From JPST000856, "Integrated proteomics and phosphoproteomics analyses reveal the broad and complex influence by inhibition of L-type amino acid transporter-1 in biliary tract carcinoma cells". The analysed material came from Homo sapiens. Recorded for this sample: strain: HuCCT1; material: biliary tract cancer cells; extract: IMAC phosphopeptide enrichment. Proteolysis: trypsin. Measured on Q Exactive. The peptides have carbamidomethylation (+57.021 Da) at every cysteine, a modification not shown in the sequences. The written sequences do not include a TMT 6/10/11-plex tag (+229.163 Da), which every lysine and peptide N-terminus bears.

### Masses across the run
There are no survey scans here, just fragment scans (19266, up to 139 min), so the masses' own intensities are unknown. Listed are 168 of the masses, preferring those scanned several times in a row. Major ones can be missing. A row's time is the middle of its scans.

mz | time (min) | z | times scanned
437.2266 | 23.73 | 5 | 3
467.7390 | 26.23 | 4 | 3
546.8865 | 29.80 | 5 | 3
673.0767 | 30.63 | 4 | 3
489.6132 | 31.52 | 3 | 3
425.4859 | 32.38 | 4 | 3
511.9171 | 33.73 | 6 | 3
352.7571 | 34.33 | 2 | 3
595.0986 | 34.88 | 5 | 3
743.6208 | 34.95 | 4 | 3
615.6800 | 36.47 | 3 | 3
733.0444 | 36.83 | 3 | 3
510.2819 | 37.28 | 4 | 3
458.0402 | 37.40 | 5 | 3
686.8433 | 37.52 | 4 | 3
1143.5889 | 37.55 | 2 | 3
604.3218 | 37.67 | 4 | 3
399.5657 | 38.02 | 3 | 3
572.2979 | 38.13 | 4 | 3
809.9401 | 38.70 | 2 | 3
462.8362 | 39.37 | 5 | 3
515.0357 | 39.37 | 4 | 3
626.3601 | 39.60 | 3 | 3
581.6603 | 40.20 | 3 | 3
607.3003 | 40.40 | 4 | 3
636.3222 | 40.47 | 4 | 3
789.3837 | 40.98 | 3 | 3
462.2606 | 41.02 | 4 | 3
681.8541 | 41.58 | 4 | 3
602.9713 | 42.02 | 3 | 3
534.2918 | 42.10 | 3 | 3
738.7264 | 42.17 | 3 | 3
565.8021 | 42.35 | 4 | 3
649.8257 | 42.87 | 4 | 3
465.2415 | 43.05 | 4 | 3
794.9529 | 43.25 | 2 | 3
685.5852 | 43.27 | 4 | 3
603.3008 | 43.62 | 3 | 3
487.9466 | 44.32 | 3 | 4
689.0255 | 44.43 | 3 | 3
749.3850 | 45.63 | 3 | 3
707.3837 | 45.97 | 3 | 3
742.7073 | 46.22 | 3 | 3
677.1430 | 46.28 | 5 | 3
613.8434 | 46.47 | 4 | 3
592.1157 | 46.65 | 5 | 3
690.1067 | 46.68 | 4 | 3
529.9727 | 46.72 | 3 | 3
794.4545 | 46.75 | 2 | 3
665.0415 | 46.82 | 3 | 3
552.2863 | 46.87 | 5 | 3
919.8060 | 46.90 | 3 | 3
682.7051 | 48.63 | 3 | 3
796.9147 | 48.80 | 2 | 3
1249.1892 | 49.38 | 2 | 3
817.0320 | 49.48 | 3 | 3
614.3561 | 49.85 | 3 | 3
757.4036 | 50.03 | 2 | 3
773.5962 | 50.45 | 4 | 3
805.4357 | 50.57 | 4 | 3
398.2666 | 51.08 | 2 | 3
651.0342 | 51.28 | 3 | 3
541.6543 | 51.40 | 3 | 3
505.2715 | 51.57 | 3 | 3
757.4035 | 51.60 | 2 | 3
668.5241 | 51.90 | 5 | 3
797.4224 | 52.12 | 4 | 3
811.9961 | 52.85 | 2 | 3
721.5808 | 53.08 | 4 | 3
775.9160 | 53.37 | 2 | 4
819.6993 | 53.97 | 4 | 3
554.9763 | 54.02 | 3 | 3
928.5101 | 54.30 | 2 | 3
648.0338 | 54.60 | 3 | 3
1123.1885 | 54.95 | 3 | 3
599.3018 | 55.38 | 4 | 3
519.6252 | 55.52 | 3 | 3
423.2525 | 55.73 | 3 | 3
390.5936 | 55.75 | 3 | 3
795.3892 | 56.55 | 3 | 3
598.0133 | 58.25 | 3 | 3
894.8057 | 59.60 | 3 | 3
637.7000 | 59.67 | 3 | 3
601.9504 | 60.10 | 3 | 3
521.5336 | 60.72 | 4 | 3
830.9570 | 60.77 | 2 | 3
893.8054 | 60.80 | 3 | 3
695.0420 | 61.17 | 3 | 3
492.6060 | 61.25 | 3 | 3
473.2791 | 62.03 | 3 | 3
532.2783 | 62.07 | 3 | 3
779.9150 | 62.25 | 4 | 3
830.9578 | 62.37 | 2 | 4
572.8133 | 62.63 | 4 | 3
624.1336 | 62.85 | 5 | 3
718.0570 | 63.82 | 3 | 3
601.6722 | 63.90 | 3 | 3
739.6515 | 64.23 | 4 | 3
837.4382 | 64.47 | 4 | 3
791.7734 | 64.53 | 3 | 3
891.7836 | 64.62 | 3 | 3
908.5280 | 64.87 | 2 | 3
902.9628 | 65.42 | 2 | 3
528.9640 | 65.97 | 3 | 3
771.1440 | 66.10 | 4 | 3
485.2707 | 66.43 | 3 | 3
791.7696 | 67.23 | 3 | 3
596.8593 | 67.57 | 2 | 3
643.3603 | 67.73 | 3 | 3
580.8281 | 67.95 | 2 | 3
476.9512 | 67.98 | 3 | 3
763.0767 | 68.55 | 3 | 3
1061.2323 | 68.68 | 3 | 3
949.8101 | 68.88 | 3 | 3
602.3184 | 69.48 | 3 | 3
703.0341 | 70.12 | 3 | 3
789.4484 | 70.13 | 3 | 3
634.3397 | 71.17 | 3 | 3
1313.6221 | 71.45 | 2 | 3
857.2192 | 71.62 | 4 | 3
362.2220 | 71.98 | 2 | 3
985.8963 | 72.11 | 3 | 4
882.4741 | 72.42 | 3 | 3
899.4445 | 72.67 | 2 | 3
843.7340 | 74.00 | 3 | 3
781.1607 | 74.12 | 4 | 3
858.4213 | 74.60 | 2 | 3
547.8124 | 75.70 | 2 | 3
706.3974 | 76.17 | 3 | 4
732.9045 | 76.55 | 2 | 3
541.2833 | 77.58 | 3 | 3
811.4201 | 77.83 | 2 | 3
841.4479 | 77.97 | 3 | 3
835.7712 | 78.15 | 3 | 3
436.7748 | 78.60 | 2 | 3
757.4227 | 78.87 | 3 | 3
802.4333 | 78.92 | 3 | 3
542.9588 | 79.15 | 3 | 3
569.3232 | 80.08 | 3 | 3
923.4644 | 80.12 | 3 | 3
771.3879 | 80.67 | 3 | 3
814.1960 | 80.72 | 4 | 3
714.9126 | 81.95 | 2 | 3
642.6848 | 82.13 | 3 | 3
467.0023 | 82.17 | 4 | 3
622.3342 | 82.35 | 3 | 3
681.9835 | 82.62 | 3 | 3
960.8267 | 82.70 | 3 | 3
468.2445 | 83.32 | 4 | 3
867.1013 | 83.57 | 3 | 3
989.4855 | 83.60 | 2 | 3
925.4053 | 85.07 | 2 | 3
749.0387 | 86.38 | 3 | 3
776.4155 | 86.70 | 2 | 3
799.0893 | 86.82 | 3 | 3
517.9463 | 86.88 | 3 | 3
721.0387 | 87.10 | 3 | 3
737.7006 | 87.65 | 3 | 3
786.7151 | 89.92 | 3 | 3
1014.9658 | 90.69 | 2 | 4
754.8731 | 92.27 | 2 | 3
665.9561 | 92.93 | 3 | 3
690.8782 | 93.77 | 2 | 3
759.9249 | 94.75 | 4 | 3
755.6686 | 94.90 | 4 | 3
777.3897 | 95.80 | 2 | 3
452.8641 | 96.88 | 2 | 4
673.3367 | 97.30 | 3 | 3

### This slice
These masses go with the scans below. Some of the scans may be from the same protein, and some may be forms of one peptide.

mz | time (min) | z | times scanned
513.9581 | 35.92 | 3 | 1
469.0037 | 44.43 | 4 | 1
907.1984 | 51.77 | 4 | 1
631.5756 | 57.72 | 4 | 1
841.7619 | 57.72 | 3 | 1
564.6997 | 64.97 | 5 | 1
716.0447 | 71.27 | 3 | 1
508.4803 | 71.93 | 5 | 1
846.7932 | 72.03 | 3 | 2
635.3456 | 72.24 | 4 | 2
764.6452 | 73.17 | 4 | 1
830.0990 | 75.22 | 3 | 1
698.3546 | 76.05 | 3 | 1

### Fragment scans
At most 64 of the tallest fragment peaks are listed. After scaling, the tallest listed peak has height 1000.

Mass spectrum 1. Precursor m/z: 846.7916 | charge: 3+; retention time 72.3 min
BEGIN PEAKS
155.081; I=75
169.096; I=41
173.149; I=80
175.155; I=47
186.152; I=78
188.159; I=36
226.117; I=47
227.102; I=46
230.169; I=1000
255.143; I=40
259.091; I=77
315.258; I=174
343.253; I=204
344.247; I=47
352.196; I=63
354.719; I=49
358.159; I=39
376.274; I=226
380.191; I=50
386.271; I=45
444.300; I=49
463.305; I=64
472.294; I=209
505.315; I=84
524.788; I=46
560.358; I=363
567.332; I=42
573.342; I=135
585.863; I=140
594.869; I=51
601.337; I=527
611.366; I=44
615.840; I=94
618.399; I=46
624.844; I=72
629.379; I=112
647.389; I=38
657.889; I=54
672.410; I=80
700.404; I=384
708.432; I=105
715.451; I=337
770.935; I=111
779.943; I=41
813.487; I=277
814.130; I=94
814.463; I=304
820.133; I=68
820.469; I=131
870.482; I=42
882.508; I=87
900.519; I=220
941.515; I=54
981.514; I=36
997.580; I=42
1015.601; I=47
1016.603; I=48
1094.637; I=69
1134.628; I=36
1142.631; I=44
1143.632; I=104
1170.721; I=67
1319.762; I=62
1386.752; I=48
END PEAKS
Proposed sequence: IEEVLSPEGS[Phospho]PSKSPSK (confidence 0.40); IEEVLSPEGSPS[Phospho]KSPSK (confidence 0.35); IEEVLSPEGSPSKS[Phospho]PSK (confidence 0.20)
The fragments leave the site open.
Source protein: Gamma-adducin (ADD3, Q9UEY8)
Annotation (top candidate): whole tag (230.169), b3 (601.337), b4 (700.404), y3 (560.358), b5 (813.487), y1 (376.274), b6 (900.519), b2 (472.294), b1 (343.253), a1 (315.258), y7-H2O^2 (585.863), a3 (573.342), y4-H2O (629.379), y11-H3PO4^2 (770.935), precursor-H3PO4^3 (814.130), b6-H2O (882.508), a4 (672.410), int(EE) (259.091), y7-H2O (1170.721), y2 (463.305), y9-H3PO4^2 (657.889), y7^2 (594.869), a2 (444.300), int(PE) (227.102), b7 (997.580), int(EEV) (358.159), y4 (647.389)

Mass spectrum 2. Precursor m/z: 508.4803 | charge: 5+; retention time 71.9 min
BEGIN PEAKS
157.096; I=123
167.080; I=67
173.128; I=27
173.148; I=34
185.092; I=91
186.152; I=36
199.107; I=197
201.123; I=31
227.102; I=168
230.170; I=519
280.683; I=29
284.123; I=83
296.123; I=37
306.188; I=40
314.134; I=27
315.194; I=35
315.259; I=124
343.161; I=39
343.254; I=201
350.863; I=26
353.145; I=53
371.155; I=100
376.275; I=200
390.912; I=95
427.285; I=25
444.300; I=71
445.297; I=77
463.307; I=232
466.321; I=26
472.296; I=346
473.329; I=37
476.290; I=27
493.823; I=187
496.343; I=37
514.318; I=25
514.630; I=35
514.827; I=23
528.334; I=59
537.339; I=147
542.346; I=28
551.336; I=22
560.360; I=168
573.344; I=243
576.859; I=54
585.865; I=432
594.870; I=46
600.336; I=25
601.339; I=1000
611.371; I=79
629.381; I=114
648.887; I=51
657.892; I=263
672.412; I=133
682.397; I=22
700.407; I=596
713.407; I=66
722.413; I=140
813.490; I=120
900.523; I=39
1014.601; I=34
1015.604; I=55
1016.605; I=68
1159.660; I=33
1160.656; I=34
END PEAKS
Proposed sequence: IEEVLSPEGSPSKS[Phospho]PSK (confidence 0.98)
Source protein: Gamma-adducin (ADD3, Q9UEY8)
Annotation: b3 (601.339), b4 (700.407), whole tag (230.170), y7-H3PO4^2 (585.865), b2 (472.296), y9-H3PO4^2 (657.892), a3 (573.344), y2 (463.307), b1 (343.254), y1 (376.275), int(PE-CO) (199.107), y5-H3PO4^2 (493.823), int(PE) (227.102), y3 (560.360), y6-H3PO4^2 (537.339), y10-H3PO4^2 (722.413), a4 (672.412), a1 (315.259), int(SP-CO) (157.096), b5 (813.490), y4-H3PO4 (629.381), int(SPEG) (371.155), int(SP) (185.092), int(PEG) (284.123), y2-H2O (445.297), a2 (444.300), int(SP-H2O) (167.080), b6 (900.523), int(SPE-H2O) (296.123), y4-H3PO4^2 (315.194), int(LS) (201.123), y3^2 (280.683), y3-H2O (542.346), int(LS-CO) (173.128), int(SPE) (314.134), b4-H2O (682.397)

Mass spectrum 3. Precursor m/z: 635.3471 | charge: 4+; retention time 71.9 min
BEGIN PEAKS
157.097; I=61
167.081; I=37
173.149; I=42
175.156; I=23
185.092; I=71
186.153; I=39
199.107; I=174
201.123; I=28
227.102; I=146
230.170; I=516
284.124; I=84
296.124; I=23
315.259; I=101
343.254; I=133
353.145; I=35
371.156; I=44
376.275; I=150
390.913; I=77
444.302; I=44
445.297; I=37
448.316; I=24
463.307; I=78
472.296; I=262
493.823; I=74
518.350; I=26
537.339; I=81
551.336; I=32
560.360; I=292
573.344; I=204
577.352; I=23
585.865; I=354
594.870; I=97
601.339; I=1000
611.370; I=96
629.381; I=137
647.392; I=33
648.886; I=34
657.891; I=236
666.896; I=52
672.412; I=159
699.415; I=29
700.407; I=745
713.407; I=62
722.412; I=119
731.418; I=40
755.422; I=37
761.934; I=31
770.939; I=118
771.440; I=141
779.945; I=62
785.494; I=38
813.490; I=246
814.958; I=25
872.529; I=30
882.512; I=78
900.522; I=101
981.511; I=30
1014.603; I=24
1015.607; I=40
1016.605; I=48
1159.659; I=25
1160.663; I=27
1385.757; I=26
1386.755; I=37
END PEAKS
The same neutral mass as scan 2, in a different charge state and at about the same time. The peaks in common include scan 2's b2, b3, b4, b5, b6, y1, y2 and y3.
Proposed sequence: IEEVLSPEGSPSKS[Phospho]PSK (confidence 0.80); IEEVLSPEGSPS[Phospho]KSPSK (confidence 0.15)
The fragments leave the site open.
Source protein: Gamma-adducin (ADD3, Q9UEY8)
Annotation (top candidate): b3 (601.339), b4 (700.407), whole tag (230.170), y7-H3PO4^2 (585.865), y3 (560.360), b2 (472.296), b5 (813.490), y9-H3PO4^2 (657.891), a3 (573.344), int(PE-CO) (199.107), a4 (672.412), y1 (376.275), int(PE) (227.102), y11-H3PO4^2 13C (771.440), y4-H3PO4 (629.381), b1 (343.254), y10-H3PO4^2 (722.412), y11-H3PO4^2 (770.939), a1 (315.259), b6 (900.522), int(PEG) (284.124), y6-H3PO4^2 (537.339), b6-H2O (882.512), y2 (463.307), y5-H3PO4^2 (493.823), int(SP) (185.092), int(SP-CO) (157.097), a2 (444.302), int(SPEG) (371.156), a5 (785.494), int(SP-H2O) (167.081), y2-H2O (445.297), a6 (872.529), int(LS) (201.123)

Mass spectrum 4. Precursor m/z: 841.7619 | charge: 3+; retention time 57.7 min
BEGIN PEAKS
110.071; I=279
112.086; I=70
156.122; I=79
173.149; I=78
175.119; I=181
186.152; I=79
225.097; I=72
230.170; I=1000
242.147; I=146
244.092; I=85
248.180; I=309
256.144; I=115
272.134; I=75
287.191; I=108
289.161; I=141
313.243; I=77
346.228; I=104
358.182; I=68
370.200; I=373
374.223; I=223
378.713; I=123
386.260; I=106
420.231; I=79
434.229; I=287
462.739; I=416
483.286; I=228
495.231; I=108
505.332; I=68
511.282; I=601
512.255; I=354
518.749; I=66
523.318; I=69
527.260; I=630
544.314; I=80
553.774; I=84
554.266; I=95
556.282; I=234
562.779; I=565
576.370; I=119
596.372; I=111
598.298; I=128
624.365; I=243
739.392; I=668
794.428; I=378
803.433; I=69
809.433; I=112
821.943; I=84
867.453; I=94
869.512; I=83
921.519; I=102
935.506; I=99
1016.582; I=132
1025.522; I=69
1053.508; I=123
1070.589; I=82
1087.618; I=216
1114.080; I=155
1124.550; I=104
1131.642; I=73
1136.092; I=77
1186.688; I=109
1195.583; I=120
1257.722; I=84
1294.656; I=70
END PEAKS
Proposed sequence: GSHLDQGEAAVAFKPTS[Phospho]NR (confidence 0.95)
Source protein: Epidermal growth factor receptor kinase substrate 8 (EPS8, Q12929)
Annotation: whole tag (230.170), b5 (739.392), b8^2 (527.260), b3 (511.282), b9^2 (562.779), b7^2 (462.739), b5^2 (370.200), b6^2 (434.229), H immonium (110.071), b4 (624.365), y5-H3PO4 (556.282), a3 (483.286), b2 (374.223), y1 (175.119), y2 (289.161), b10^2 (598.298), b8 (1053.508), b10 (1195.583), int(AFK) (576.370), b3^2 (256.144), a4 (596.372), b1 (287.191), b9 (1124.550), a2 (346.228), b14^2 (935.506), b9-NH3^2 (554.266), b6 (867.453), int(DQ) (244.092), b9-H2O^2 (553.774), y2-NH3 (272.134), y8-H3PO4 (1131.642), int(SH) (225.097), R-NH3 immonium (112.086), b11 (1294.656), a8 (1025.522), y3-H3PO4 (358.182), int(FK) (505.332), b8-NH3^2 (518.749)

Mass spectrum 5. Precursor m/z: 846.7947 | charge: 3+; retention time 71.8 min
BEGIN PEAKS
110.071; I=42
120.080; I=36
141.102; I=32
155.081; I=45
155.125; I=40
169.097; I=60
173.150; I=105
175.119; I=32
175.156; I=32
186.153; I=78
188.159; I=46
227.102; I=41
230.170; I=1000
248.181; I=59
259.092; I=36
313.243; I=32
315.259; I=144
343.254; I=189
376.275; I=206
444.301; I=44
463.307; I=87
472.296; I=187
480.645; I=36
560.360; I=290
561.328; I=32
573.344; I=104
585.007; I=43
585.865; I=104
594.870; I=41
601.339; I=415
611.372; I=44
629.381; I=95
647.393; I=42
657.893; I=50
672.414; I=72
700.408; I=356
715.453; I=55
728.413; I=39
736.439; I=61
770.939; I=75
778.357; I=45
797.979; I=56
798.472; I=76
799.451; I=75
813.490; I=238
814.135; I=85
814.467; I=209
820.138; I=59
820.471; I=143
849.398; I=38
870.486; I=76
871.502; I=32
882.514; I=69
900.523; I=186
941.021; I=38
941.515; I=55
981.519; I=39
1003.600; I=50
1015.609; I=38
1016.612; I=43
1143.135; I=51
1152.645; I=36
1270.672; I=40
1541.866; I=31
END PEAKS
Same neutral mass as scan 2, at another charge and at about the same time. A modification may sit on another residue here, which would move the fragments between the two sites. Shared peaks include that scan's b2, b3, b4, b5, b6, y1, y2 and y3.
Proposed sequence: IEEVLSPEGSPS[Phospho]KSPSK (confidence 0.50); IEEVLSPEGS[Phospho]PSKSPSK (confidence 0.30); IEEVLSPEGSPSKS[Phospho]PSK (confidence 0.15)
The fragments leave the site open.
Source protein: Gamma-adducin (ADD3, Q9UEY8)
Annotation (top candidate): whole tag (230.170), b3 (601.339), b4 (700.408), y3 (560.360), b5 (813.490), precursor-H3PO4^3 13C (814.467), y1 (376.275), b1 (343.254), b2 (472.296), b6 (900.523), a1 (315.259), a3 (573.344), y7-H3PO4^2 (585.865), y4-H2O (629.381), y2 (463.307), precursor-H3PO4^3 (814.135), y11-H3PO4^2 (770.939), a4 (672.414), b6-H2O (882.514), b14-H3PO4^2 13C (941.515), y9-H3PO4^2 (657.893), a2 (444.301), y4 (647.393), int(PE) (227.102), b10 (1270.672), b14-H3PO4^2 (941.021), int(EE) (259.092)

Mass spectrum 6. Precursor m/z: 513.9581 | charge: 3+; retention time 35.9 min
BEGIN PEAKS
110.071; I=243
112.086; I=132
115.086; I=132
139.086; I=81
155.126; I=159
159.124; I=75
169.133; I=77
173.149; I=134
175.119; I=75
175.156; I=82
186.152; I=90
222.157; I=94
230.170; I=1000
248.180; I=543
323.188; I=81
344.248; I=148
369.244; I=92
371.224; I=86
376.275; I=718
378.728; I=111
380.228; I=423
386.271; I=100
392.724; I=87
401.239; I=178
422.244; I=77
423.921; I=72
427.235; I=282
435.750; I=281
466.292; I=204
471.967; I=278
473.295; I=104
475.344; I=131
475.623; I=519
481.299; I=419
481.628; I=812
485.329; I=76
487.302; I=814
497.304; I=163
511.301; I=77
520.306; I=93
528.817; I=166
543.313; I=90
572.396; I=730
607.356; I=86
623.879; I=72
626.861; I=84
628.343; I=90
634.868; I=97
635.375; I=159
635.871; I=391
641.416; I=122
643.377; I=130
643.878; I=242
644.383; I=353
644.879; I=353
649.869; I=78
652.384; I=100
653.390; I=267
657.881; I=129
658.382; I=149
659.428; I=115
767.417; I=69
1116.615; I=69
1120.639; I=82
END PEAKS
Proposed sequence: RQMRS[Phospho]PVK (confidence 0.95)
Source protein: Histone-lysine N-methyltransferase ASH1L (ASH1L, Q9NR48)
Annotation: whole tag (230.170), y3 (572.396), y1 (376.275), precursor-H3PO4^3 (481.299), b5-H3PO4^2 (435.750), b4^2 (401.239), y7-H3PO4^2 (528.817), b2-NH3 (497.304), R-NH3 immonium (112.086), y2 (475.344), y4-H3PO4 (641.416), b1 (386.271), b3-NH3 (628.343), b4-NH3^2 (392.724), b3^2 (323.188)

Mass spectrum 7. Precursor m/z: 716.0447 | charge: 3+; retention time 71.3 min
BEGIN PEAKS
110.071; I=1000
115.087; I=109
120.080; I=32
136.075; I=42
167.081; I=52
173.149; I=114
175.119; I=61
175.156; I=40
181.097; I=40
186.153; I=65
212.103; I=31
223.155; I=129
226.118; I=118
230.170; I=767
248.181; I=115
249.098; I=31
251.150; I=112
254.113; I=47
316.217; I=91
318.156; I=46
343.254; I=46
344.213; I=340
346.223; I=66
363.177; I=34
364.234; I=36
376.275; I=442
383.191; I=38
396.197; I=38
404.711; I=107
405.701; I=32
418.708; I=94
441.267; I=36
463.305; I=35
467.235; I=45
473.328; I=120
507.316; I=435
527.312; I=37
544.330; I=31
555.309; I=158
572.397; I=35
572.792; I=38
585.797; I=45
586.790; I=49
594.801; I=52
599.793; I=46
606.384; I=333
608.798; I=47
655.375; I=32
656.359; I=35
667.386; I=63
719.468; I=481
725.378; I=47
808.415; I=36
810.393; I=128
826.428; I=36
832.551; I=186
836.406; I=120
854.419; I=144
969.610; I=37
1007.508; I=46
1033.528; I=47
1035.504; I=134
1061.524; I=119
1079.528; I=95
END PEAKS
Proposed sequence: NPNTS[Phospho]EPQHLLVMK (confidence 0.95)
Source protein: Sodium/potassium-transporting ATPase subunit alpha-1 (ATP1A1, P05023)
Annotation: H immonium (110.071), whole tag (230.170), y4 (719.468), y1 (376.275), y2 (507.316), b1 (344.213), y3 (606.384), y5 (832.551), b3 (555.309), b6-H3PO4 (854.419), int(HL-CO) (223.155), int(PQ) (226.118), int(HL) (251.150), b8-H3PO4 (1079.528), a1 (316.217), b9-H3PO4^2 (608.798), b5-H3PO4 (725.378), a3 (527.312), y6 (969.610), b2 (441.267), int(HLL) (364.234), b4 (656.359), int(HLLV) (463.305), int(PQH) (363.177), int(PN) (212.103)

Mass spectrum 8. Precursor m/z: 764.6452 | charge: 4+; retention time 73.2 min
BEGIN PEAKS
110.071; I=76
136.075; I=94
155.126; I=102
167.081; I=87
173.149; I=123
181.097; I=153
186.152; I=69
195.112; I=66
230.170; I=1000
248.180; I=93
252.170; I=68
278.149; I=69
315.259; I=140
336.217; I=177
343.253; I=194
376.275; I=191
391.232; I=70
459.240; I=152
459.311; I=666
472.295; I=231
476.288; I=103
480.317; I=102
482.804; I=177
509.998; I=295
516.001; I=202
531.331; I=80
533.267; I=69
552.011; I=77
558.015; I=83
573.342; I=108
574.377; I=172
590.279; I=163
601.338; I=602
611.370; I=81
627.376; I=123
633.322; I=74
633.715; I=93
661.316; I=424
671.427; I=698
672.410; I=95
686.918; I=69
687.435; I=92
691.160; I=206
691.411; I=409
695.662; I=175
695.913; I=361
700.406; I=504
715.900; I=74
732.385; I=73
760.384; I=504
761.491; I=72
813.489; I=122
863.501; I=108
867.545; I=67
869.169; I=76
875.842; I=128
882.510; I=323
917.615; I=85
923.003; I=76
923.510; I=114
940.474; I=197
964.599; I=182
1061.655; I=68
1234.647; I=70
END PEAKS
Relative to scan 2, the neutral mass is about 517.19 Da heavier. Recurring here: scan 2's b1, b2, b3, b4, b5 and y1.
Proposed sequence: IEEVLS[Phospho]PEGS[Phospho]PSKS[Phospho]PSKK (confidence 0.55); IEEVLS[Phospho]PEGSPS[Phospho]KS[Phospho]PSKK (confidence 0.15); IEEVLS[Phospho]PEGS[Phospho]PS[Phospho]KSPSKK (confidence 0.10)
The fragments leave the site open.
Source protein: Gamma-adducin (ADD3, Q9UEY8)
Annotation (top candidate): whole tag (230.170), y4^2 (459.311), b3 (601.338), precursor-NH3^4 (760.384), b4 (700.406), b6-H3PO4 (882.510), b2 (472.295), b1 (343.253), y1 (376.275), a1 (315.259), b5 (813.489), a3 (573.342), a4 (672.410), y4 (917.615)

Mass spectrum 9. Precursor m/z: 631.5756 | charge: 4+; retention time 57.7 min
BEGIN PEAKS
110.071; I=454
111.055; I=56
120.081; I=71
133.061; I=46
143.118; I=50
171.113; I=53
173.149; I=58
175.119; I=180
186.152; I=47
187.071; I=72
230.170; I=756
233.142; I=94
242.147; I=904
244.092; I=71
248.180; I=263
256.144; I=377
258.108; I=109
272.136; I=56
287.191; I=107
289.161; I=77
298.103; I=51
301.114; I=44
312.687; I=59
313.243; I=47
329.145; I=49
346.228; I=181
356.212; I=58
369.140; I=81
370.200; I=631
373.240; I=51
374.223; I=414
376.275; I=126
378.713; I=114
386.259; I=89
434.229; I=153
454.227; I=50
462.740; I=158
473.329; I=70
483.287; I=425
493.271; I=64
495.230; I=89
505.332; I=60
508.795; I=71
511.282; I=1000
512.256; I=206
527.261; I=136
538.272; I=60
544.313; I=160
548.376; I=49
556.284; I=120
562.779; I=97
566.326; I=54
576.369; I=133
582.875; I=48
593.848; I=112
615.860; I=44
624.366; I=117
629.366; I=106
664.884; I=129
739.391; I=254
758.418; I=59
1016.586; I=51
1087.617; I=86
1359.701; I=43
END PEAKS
Same neutral mass as scan 4, at another charge and at about the same time. Shared peaks include scan 4's b5, b5^2, b6^2, b7^2, b8^2, b9^2, y1 and y2.
Proposed sequence: GSHLDQGEAAVAFKPTS[Phospho]NR (confidence 0.65); GSHLDQGEAAVAFKPT[Phospho]SNR (confidence 0.35)
The fragments leave the site open.
Source protein: Epidermal growth factor receptor kinase substrate 8 (EPS8, Q12929)
Annotation (top candidate): b3 (511.282), int(AAV) (242.147), whole tag (230.170), b5^2 (370.200), H immonium (110.071), a3 (483.287), b2 (374.223), b3^2 (256.144), b5 (739.391), a2 (346.228), y1 (175.119), b7^2 (462.740), b6^2 (434.229), b8^2 (527.261), int(AFK) (576.369), y5-H3PO4 (556.284), b4 (624.366), int(GEA) (258.108), b1 (287.191), b9^2 (562.779), y2 (289.161), int(GE) (187.071), F immonium (120.081), int(DQ) (244.092), b3-H2O (493.271), y17^4 (538.272), int(FK) (505.332), b4^2 (312.687), b2-H2O (356.212), y2-NH3 (272.136), y8-H3PO4^2 (566.326), int(AV) (171.113), int(AV-CO) (143.118), b7-NH3^2 (454.227), int(GEAA) (329.145), int(DQG) (301.114), y9-H3PO4^2 (615.860)

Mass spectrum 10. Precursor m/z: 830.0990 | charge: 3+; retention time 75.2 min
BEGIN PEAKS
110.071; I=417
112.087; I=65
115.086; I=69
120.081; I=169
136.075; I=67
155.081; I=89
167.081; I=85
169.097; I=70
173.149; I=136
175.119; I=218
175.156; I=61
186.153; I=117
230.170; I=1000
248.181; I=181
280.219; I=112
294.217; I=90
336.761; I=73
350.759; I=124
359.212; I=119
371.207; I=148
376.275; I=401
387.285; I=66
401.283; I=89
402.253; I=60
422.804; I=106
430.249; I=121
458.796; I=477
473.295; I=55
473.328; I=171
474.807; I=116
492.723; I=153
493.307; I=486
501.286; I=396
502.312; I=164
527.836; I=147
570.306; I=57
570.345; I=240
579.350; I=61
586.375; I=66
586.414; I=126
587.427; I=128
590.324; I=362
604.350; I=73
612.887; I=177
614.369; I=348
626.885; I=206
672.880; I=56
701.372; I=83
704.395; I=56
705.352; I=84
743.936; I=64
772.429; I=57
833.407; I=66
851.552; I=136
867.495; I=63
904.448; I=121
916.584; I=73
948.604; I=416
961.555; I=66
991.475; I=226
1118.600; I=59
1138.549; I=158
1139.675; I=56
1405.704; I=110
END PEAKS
Proposed sequence: KLTDS[Phospho]PGLFSAQDTSLNR (confidence 0.99)
Source protein: Histone-lysine N-methyltransferase ASH1L (ASH1L, Q9NR48)
Annotation: whole tag (230.170), b5-H3PO4^2 (493.307), b4^2 (458.796), y5 (590.324), b7-H3PO4^2 (570.345), y9 (991.475), y1 (175.119), b8-H3PO4^2 (626.885), F immonium (120.081), y10 (1138.549), b1 (587.427), b2^2 (350.759), y8 (904.448), y13 (1405.704), b1^2 (294.217), b3^2 (401.283), y6 (705.352), b4 (916.584), y7 (833.407), R-NH3 immonium (112.087), b10-H3PO4^2 (743.936), b7-H3PO4 (1139.675)

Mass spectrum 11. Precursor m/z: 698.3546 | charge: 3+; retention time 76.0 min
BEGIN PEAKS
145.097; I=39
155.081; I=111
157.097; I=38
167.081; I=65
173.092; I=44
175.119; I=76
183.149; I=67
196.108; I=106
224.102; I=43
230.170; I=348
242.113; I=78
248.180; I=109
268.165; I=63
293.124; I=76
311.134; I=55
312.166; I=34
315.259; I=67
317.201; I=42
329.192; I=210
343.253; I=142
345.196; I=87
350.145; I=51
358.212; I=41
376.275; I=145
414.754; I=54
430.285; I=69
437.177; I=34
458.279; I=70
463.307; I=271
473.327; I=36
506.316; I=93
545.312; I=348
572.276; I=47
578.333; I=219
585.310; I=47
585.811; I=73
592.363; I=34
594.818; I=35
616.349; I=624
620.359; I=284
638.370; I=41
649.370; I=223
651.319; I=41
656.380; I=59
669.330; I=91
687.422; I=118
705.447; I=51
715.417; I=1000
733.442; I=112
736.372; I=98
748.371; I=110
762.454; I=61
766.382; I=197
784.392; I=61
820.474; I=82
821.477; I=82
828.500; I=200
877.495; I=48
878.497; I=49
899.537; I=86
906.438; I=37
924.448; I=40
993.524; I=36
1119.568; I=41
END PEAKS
Proposed sequence: SIDAVIATASAPPSSS[Phospho]PGR (confidence 0.70); SIDAVIATASAPPS[Phospho]SSPGR (confidence 0.15); SIDAVIATASAPPSS[Phospho]SPGR (confidence 0.10)
The fragments leave the site open.
Source protein: Histone-lysine N-methyltransferase ASH1L (ASH1L, Q9NR48)
Annotation (top candidate): b5 (715.417), b4 (616.349), b3 (545.312), whole tag (230.170), y3 (329.192), b6 (828.500), y8-H3PO4 (766.382), a5 (687.422), int(PG) (155.081), y7-H3PO4 (669.330), b7 (899.537), y1 (175.119), b2 (430.285), y6-H3PO4 (572.276), int(AT) (173.092), b1 (317.201), y10-H3PO4 (924.448), int(AT-CO) (145.097), y3-NH3 (312.166)

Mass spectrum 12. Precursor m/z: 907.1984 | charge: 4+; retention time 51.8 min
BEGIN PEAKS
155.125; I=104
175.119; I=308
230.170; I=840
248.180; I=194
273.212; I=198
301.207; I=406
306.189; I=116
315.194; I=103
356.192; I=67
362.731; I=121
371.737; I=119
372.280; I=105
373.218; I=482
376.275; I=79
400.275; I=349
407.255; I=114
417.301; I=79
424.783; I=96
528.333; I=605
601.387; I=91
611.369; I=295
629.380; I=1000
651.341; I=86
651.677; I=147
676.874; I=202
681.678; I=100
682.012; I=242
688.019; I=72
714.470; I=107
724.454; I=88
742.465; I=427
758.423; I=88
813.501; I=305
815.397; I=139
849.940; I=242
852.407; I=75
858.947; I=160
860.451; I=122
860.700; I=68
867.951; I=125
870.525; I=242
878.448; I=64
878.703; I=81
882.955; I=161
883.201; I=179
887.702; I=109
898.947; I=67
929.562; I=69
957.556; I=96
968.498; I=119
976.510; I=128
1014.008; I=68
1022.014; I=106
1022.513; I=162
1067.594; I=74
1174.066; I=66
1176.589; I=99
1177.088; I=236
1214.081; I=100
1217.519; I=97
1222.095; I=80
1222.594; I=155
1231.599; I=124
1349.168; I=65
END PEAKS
Proposed sequence: AVQTLAGSQPTSDKPSQRPSESTNCS[Phospho]PTR (confidence 0.55); AVQTLAGSQPTSDKPSQRPSES[Phospho]TNCSPTR (confidence 0.15); AVQTLAGSQPTSDKPSQRPSEST[Phospho]NCSPTR (confidence 0.10); AVQTLAGSQPTSDKPSQRPS[Phospho]ESTNCSPTR (confidence 0.05)
The fragments leave the site open.
Source protein: Histone-lysine N-methyltransferase ASH1L (ASH1L, Q9NR48)
Annotation (top candidate): b4 (629.380), whole tag (230.170), b3 (528.333), y3 (373.218), b5 (742.465), b1 (301.207), b2 (400.275), y1 (175.119), b6 (813.501), b4-H2O (611.369), b7 (870.525), a1 (273.212), y16-H3PO4^2 13C (1022.513), y20-H3PO4^2 13C (1222.594), a5 (714.470), y16-H3PO4^2 (1022.014), a2 (372.280), y11-H3PO4 (1217.519), b8 (957.556), a4 (601.387), b5-H2O (724.454), int(PTSDK) (758.423), y20-H3PO4^2 (1222.095), b9-H2O (1067.594), a8 (929.562), y3-NH3 (356.192)

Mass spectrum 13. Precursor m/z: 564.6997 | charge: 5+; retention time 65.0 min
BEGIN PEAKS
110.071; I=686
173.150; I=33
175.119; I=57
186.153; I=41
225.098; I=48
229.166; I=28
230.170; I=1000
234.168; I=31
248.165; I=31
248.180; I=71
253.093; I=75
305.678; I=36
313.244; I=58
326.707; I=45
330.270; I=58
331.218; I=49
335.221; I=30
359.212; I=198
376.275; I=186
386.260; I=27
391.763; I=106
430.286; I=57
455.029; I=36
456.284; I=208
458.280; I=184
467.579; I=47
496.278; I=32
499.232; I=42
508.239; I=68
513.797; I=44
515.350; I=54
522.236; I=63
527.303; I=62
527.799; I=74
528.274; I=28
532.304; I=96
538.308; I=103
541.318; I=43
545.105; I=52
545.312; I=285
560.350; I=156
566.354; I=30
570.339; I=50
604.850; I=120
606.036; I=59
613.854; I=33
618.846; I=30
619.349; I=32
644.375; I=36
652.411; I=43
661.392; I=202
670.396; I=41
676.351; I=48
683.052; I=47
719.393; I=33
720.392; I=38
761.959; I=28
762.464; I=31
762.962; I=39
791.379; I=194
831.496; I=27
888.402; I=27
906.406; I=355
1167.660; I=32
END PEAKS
Proposed sequence: EVSMDDHKLS[Phospho]LDELHRK (confidence 0.99)
Source protein: Sodium/potassium-transporting ATPase subunit alpha-1 (ATP1A1, P05023)
Annotation: whole tag (230.170), H immonium (110.071), b6 (906.406), b3 (545.312), y5^2 (456.284), y9-H3PO4^2 (661.392), b1 (359.212), b5 (791.379), y1 (376.275), b2 (458.280), y8-H3PO4^2 (604.850), y4^2 (391.763), int(DH) (253.093), b7^2 (522.236), b3-H2O (527.303), a2 (430.286), y2-NH3 (515.350), precursor-H3PO4^5 (545.105), y7^2 (570.339), a1 (331.218), b4 (676.351), int(DH-CO) (225.098), b8^3 (467.579), y3-NH3^2 (326.707), y6^2 (513.797), y3-NH3 (652.411), y3^2 (335.221), b6-H2O (888.402)

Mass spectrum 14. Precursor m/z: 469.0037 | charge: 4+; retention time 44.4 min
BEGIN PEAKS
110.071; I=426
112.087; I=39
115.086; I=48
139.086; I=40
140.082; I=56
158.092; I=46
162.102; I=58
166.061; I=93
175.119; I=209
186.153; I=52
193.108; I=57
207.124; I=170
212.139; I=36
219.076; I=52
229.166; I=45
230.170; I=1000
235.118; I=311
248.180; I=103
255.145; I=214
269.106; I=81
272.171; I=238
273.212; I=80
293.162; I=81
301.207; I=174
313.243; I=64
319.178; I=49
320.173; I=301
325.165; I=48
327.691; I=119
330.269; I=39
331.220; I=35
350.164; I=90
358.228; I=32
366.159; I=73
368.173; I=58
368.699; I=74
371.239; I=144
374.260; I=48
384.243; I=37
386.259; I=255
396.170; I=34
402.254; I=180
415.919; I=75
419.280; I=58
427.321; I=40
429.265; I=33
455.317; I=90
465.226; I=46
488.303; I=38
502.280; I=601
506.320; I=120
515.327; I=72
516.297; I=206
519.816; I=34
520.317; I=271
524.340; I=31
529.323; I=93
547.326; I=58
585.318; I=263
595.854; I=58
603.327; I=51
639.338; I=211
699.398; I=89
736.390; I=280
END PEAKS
Proposed sequence: ATNS[Phospho]PKPHMVPR (confidence 0.99)
Source protein: Ankyrin repeat domain-containing protein 17 (ANKRD17, O75179)
Annotation: whole tag (230.170), y4 (502.280), H immonium (110.071), int(PH) (235.118), y5^2 (320.173), y6 (736.390), b6-H3PO4^2 (520.317), b4-H3PO4 (585.318), y2 (272.171), y2-NH3 (255.145), y5 (639.338), y1 (175.119), b3 (516.297), b2 (402.254), b1 (301.207), int(PH-CO) (207.124), y3 (371.239), int(PK) (455.317), int(HM) (269.106), a1 (273.212), y6^2 (368.699), int(PHM) (366.159), y7^2 (547.326), y8^2 (595.854), int(HMV) (368.173), a2 (374.260), int(PHMV) (465.226), y1-NH3 (158.092), int(PK-CO) (427.321), R-NH3 immonium (112.087), a3 (488.303), b2-H2O (384.243)

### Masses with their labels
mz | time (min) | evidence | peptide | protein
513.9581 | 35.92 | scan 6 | RQMRS[Phospho]PVK | ASH1L
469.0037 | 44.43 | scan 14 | ATNS[Phospho]PKPHMVPR | ANKRD17
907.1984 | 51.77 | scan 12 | AVQTLAGSQPTSDKPSQRPSESTNCS[Phospho]PTR (site uncertain) | ASH1L
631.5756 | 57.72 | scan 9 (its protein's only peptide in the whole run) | GSHLDQGEAAVAFKPTS[Phospho]NR (site uncertain) | EPS8 (rests on one peptide)
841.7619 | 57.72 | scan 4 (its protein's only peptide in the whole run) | GSHLDQGEAAVAFKPTS[Phospho]NR | EPS8 (rests on one peptide)
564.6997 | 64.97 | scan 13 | EVSMDDHKLS[Phospho]LDELHRK | ATP1A1
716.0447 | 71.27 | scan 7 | NPNTS[Phospho]EPQHLLVMK | ATP1A1
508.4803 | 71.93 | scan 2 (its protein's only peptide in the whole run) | IEEVLSPEGSPSKS[Phospho]PSK | ADD3 (rests on one peptide)
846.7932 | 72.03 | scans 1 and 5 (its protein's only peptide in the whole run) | IEEVLSPEGSPS[Phospho]KSPSK (site uncertain) | ADD3 (rests on one peptide)
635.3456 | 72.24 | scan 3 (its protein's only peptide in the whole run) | IEEVLSPEGSPSKS[Phospho]PSK (site uncertain) | ADD3 (rests on one peptide)
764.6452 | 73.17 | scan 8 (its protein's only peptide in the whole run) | IEEVLS[Phospho]PEGS[Phospho]PSKS[Phospho]PSKK (site uncertain) | ADD3 (rests on one peptide)
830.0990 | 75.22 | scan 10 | KLTDS[Phospho]PGLFSAQDTSLNR | ASH1L
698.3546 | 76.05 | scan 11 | SIDAVIATASAPPSSS[Phospho]PGR (site uncertain) | ASH1L

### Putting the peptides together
- Scans 1, 2, 3, 5 and 8: 2 peptides of Gamma-adducin (ADD3, Q9UEY8). These scans cover residues 668-685 of its 706 residues.
- Scans 6, 10, 11 and 12: 4 peptides of Histone-lysine N-methyltransferase ASH1L (ASH1L, Q9NR48). These scans cover residues 895-902, 1626-1643, 1656-1684 and 1733-1751 of its 2969 residues.
- Scans 7 and 13: 2 peptides of Sodium/potassium-transporting ATPase subunit alpha-1 (ATP1A1, P05023). These scans cover residues 38-54 and 495-508 of its 1023 residues.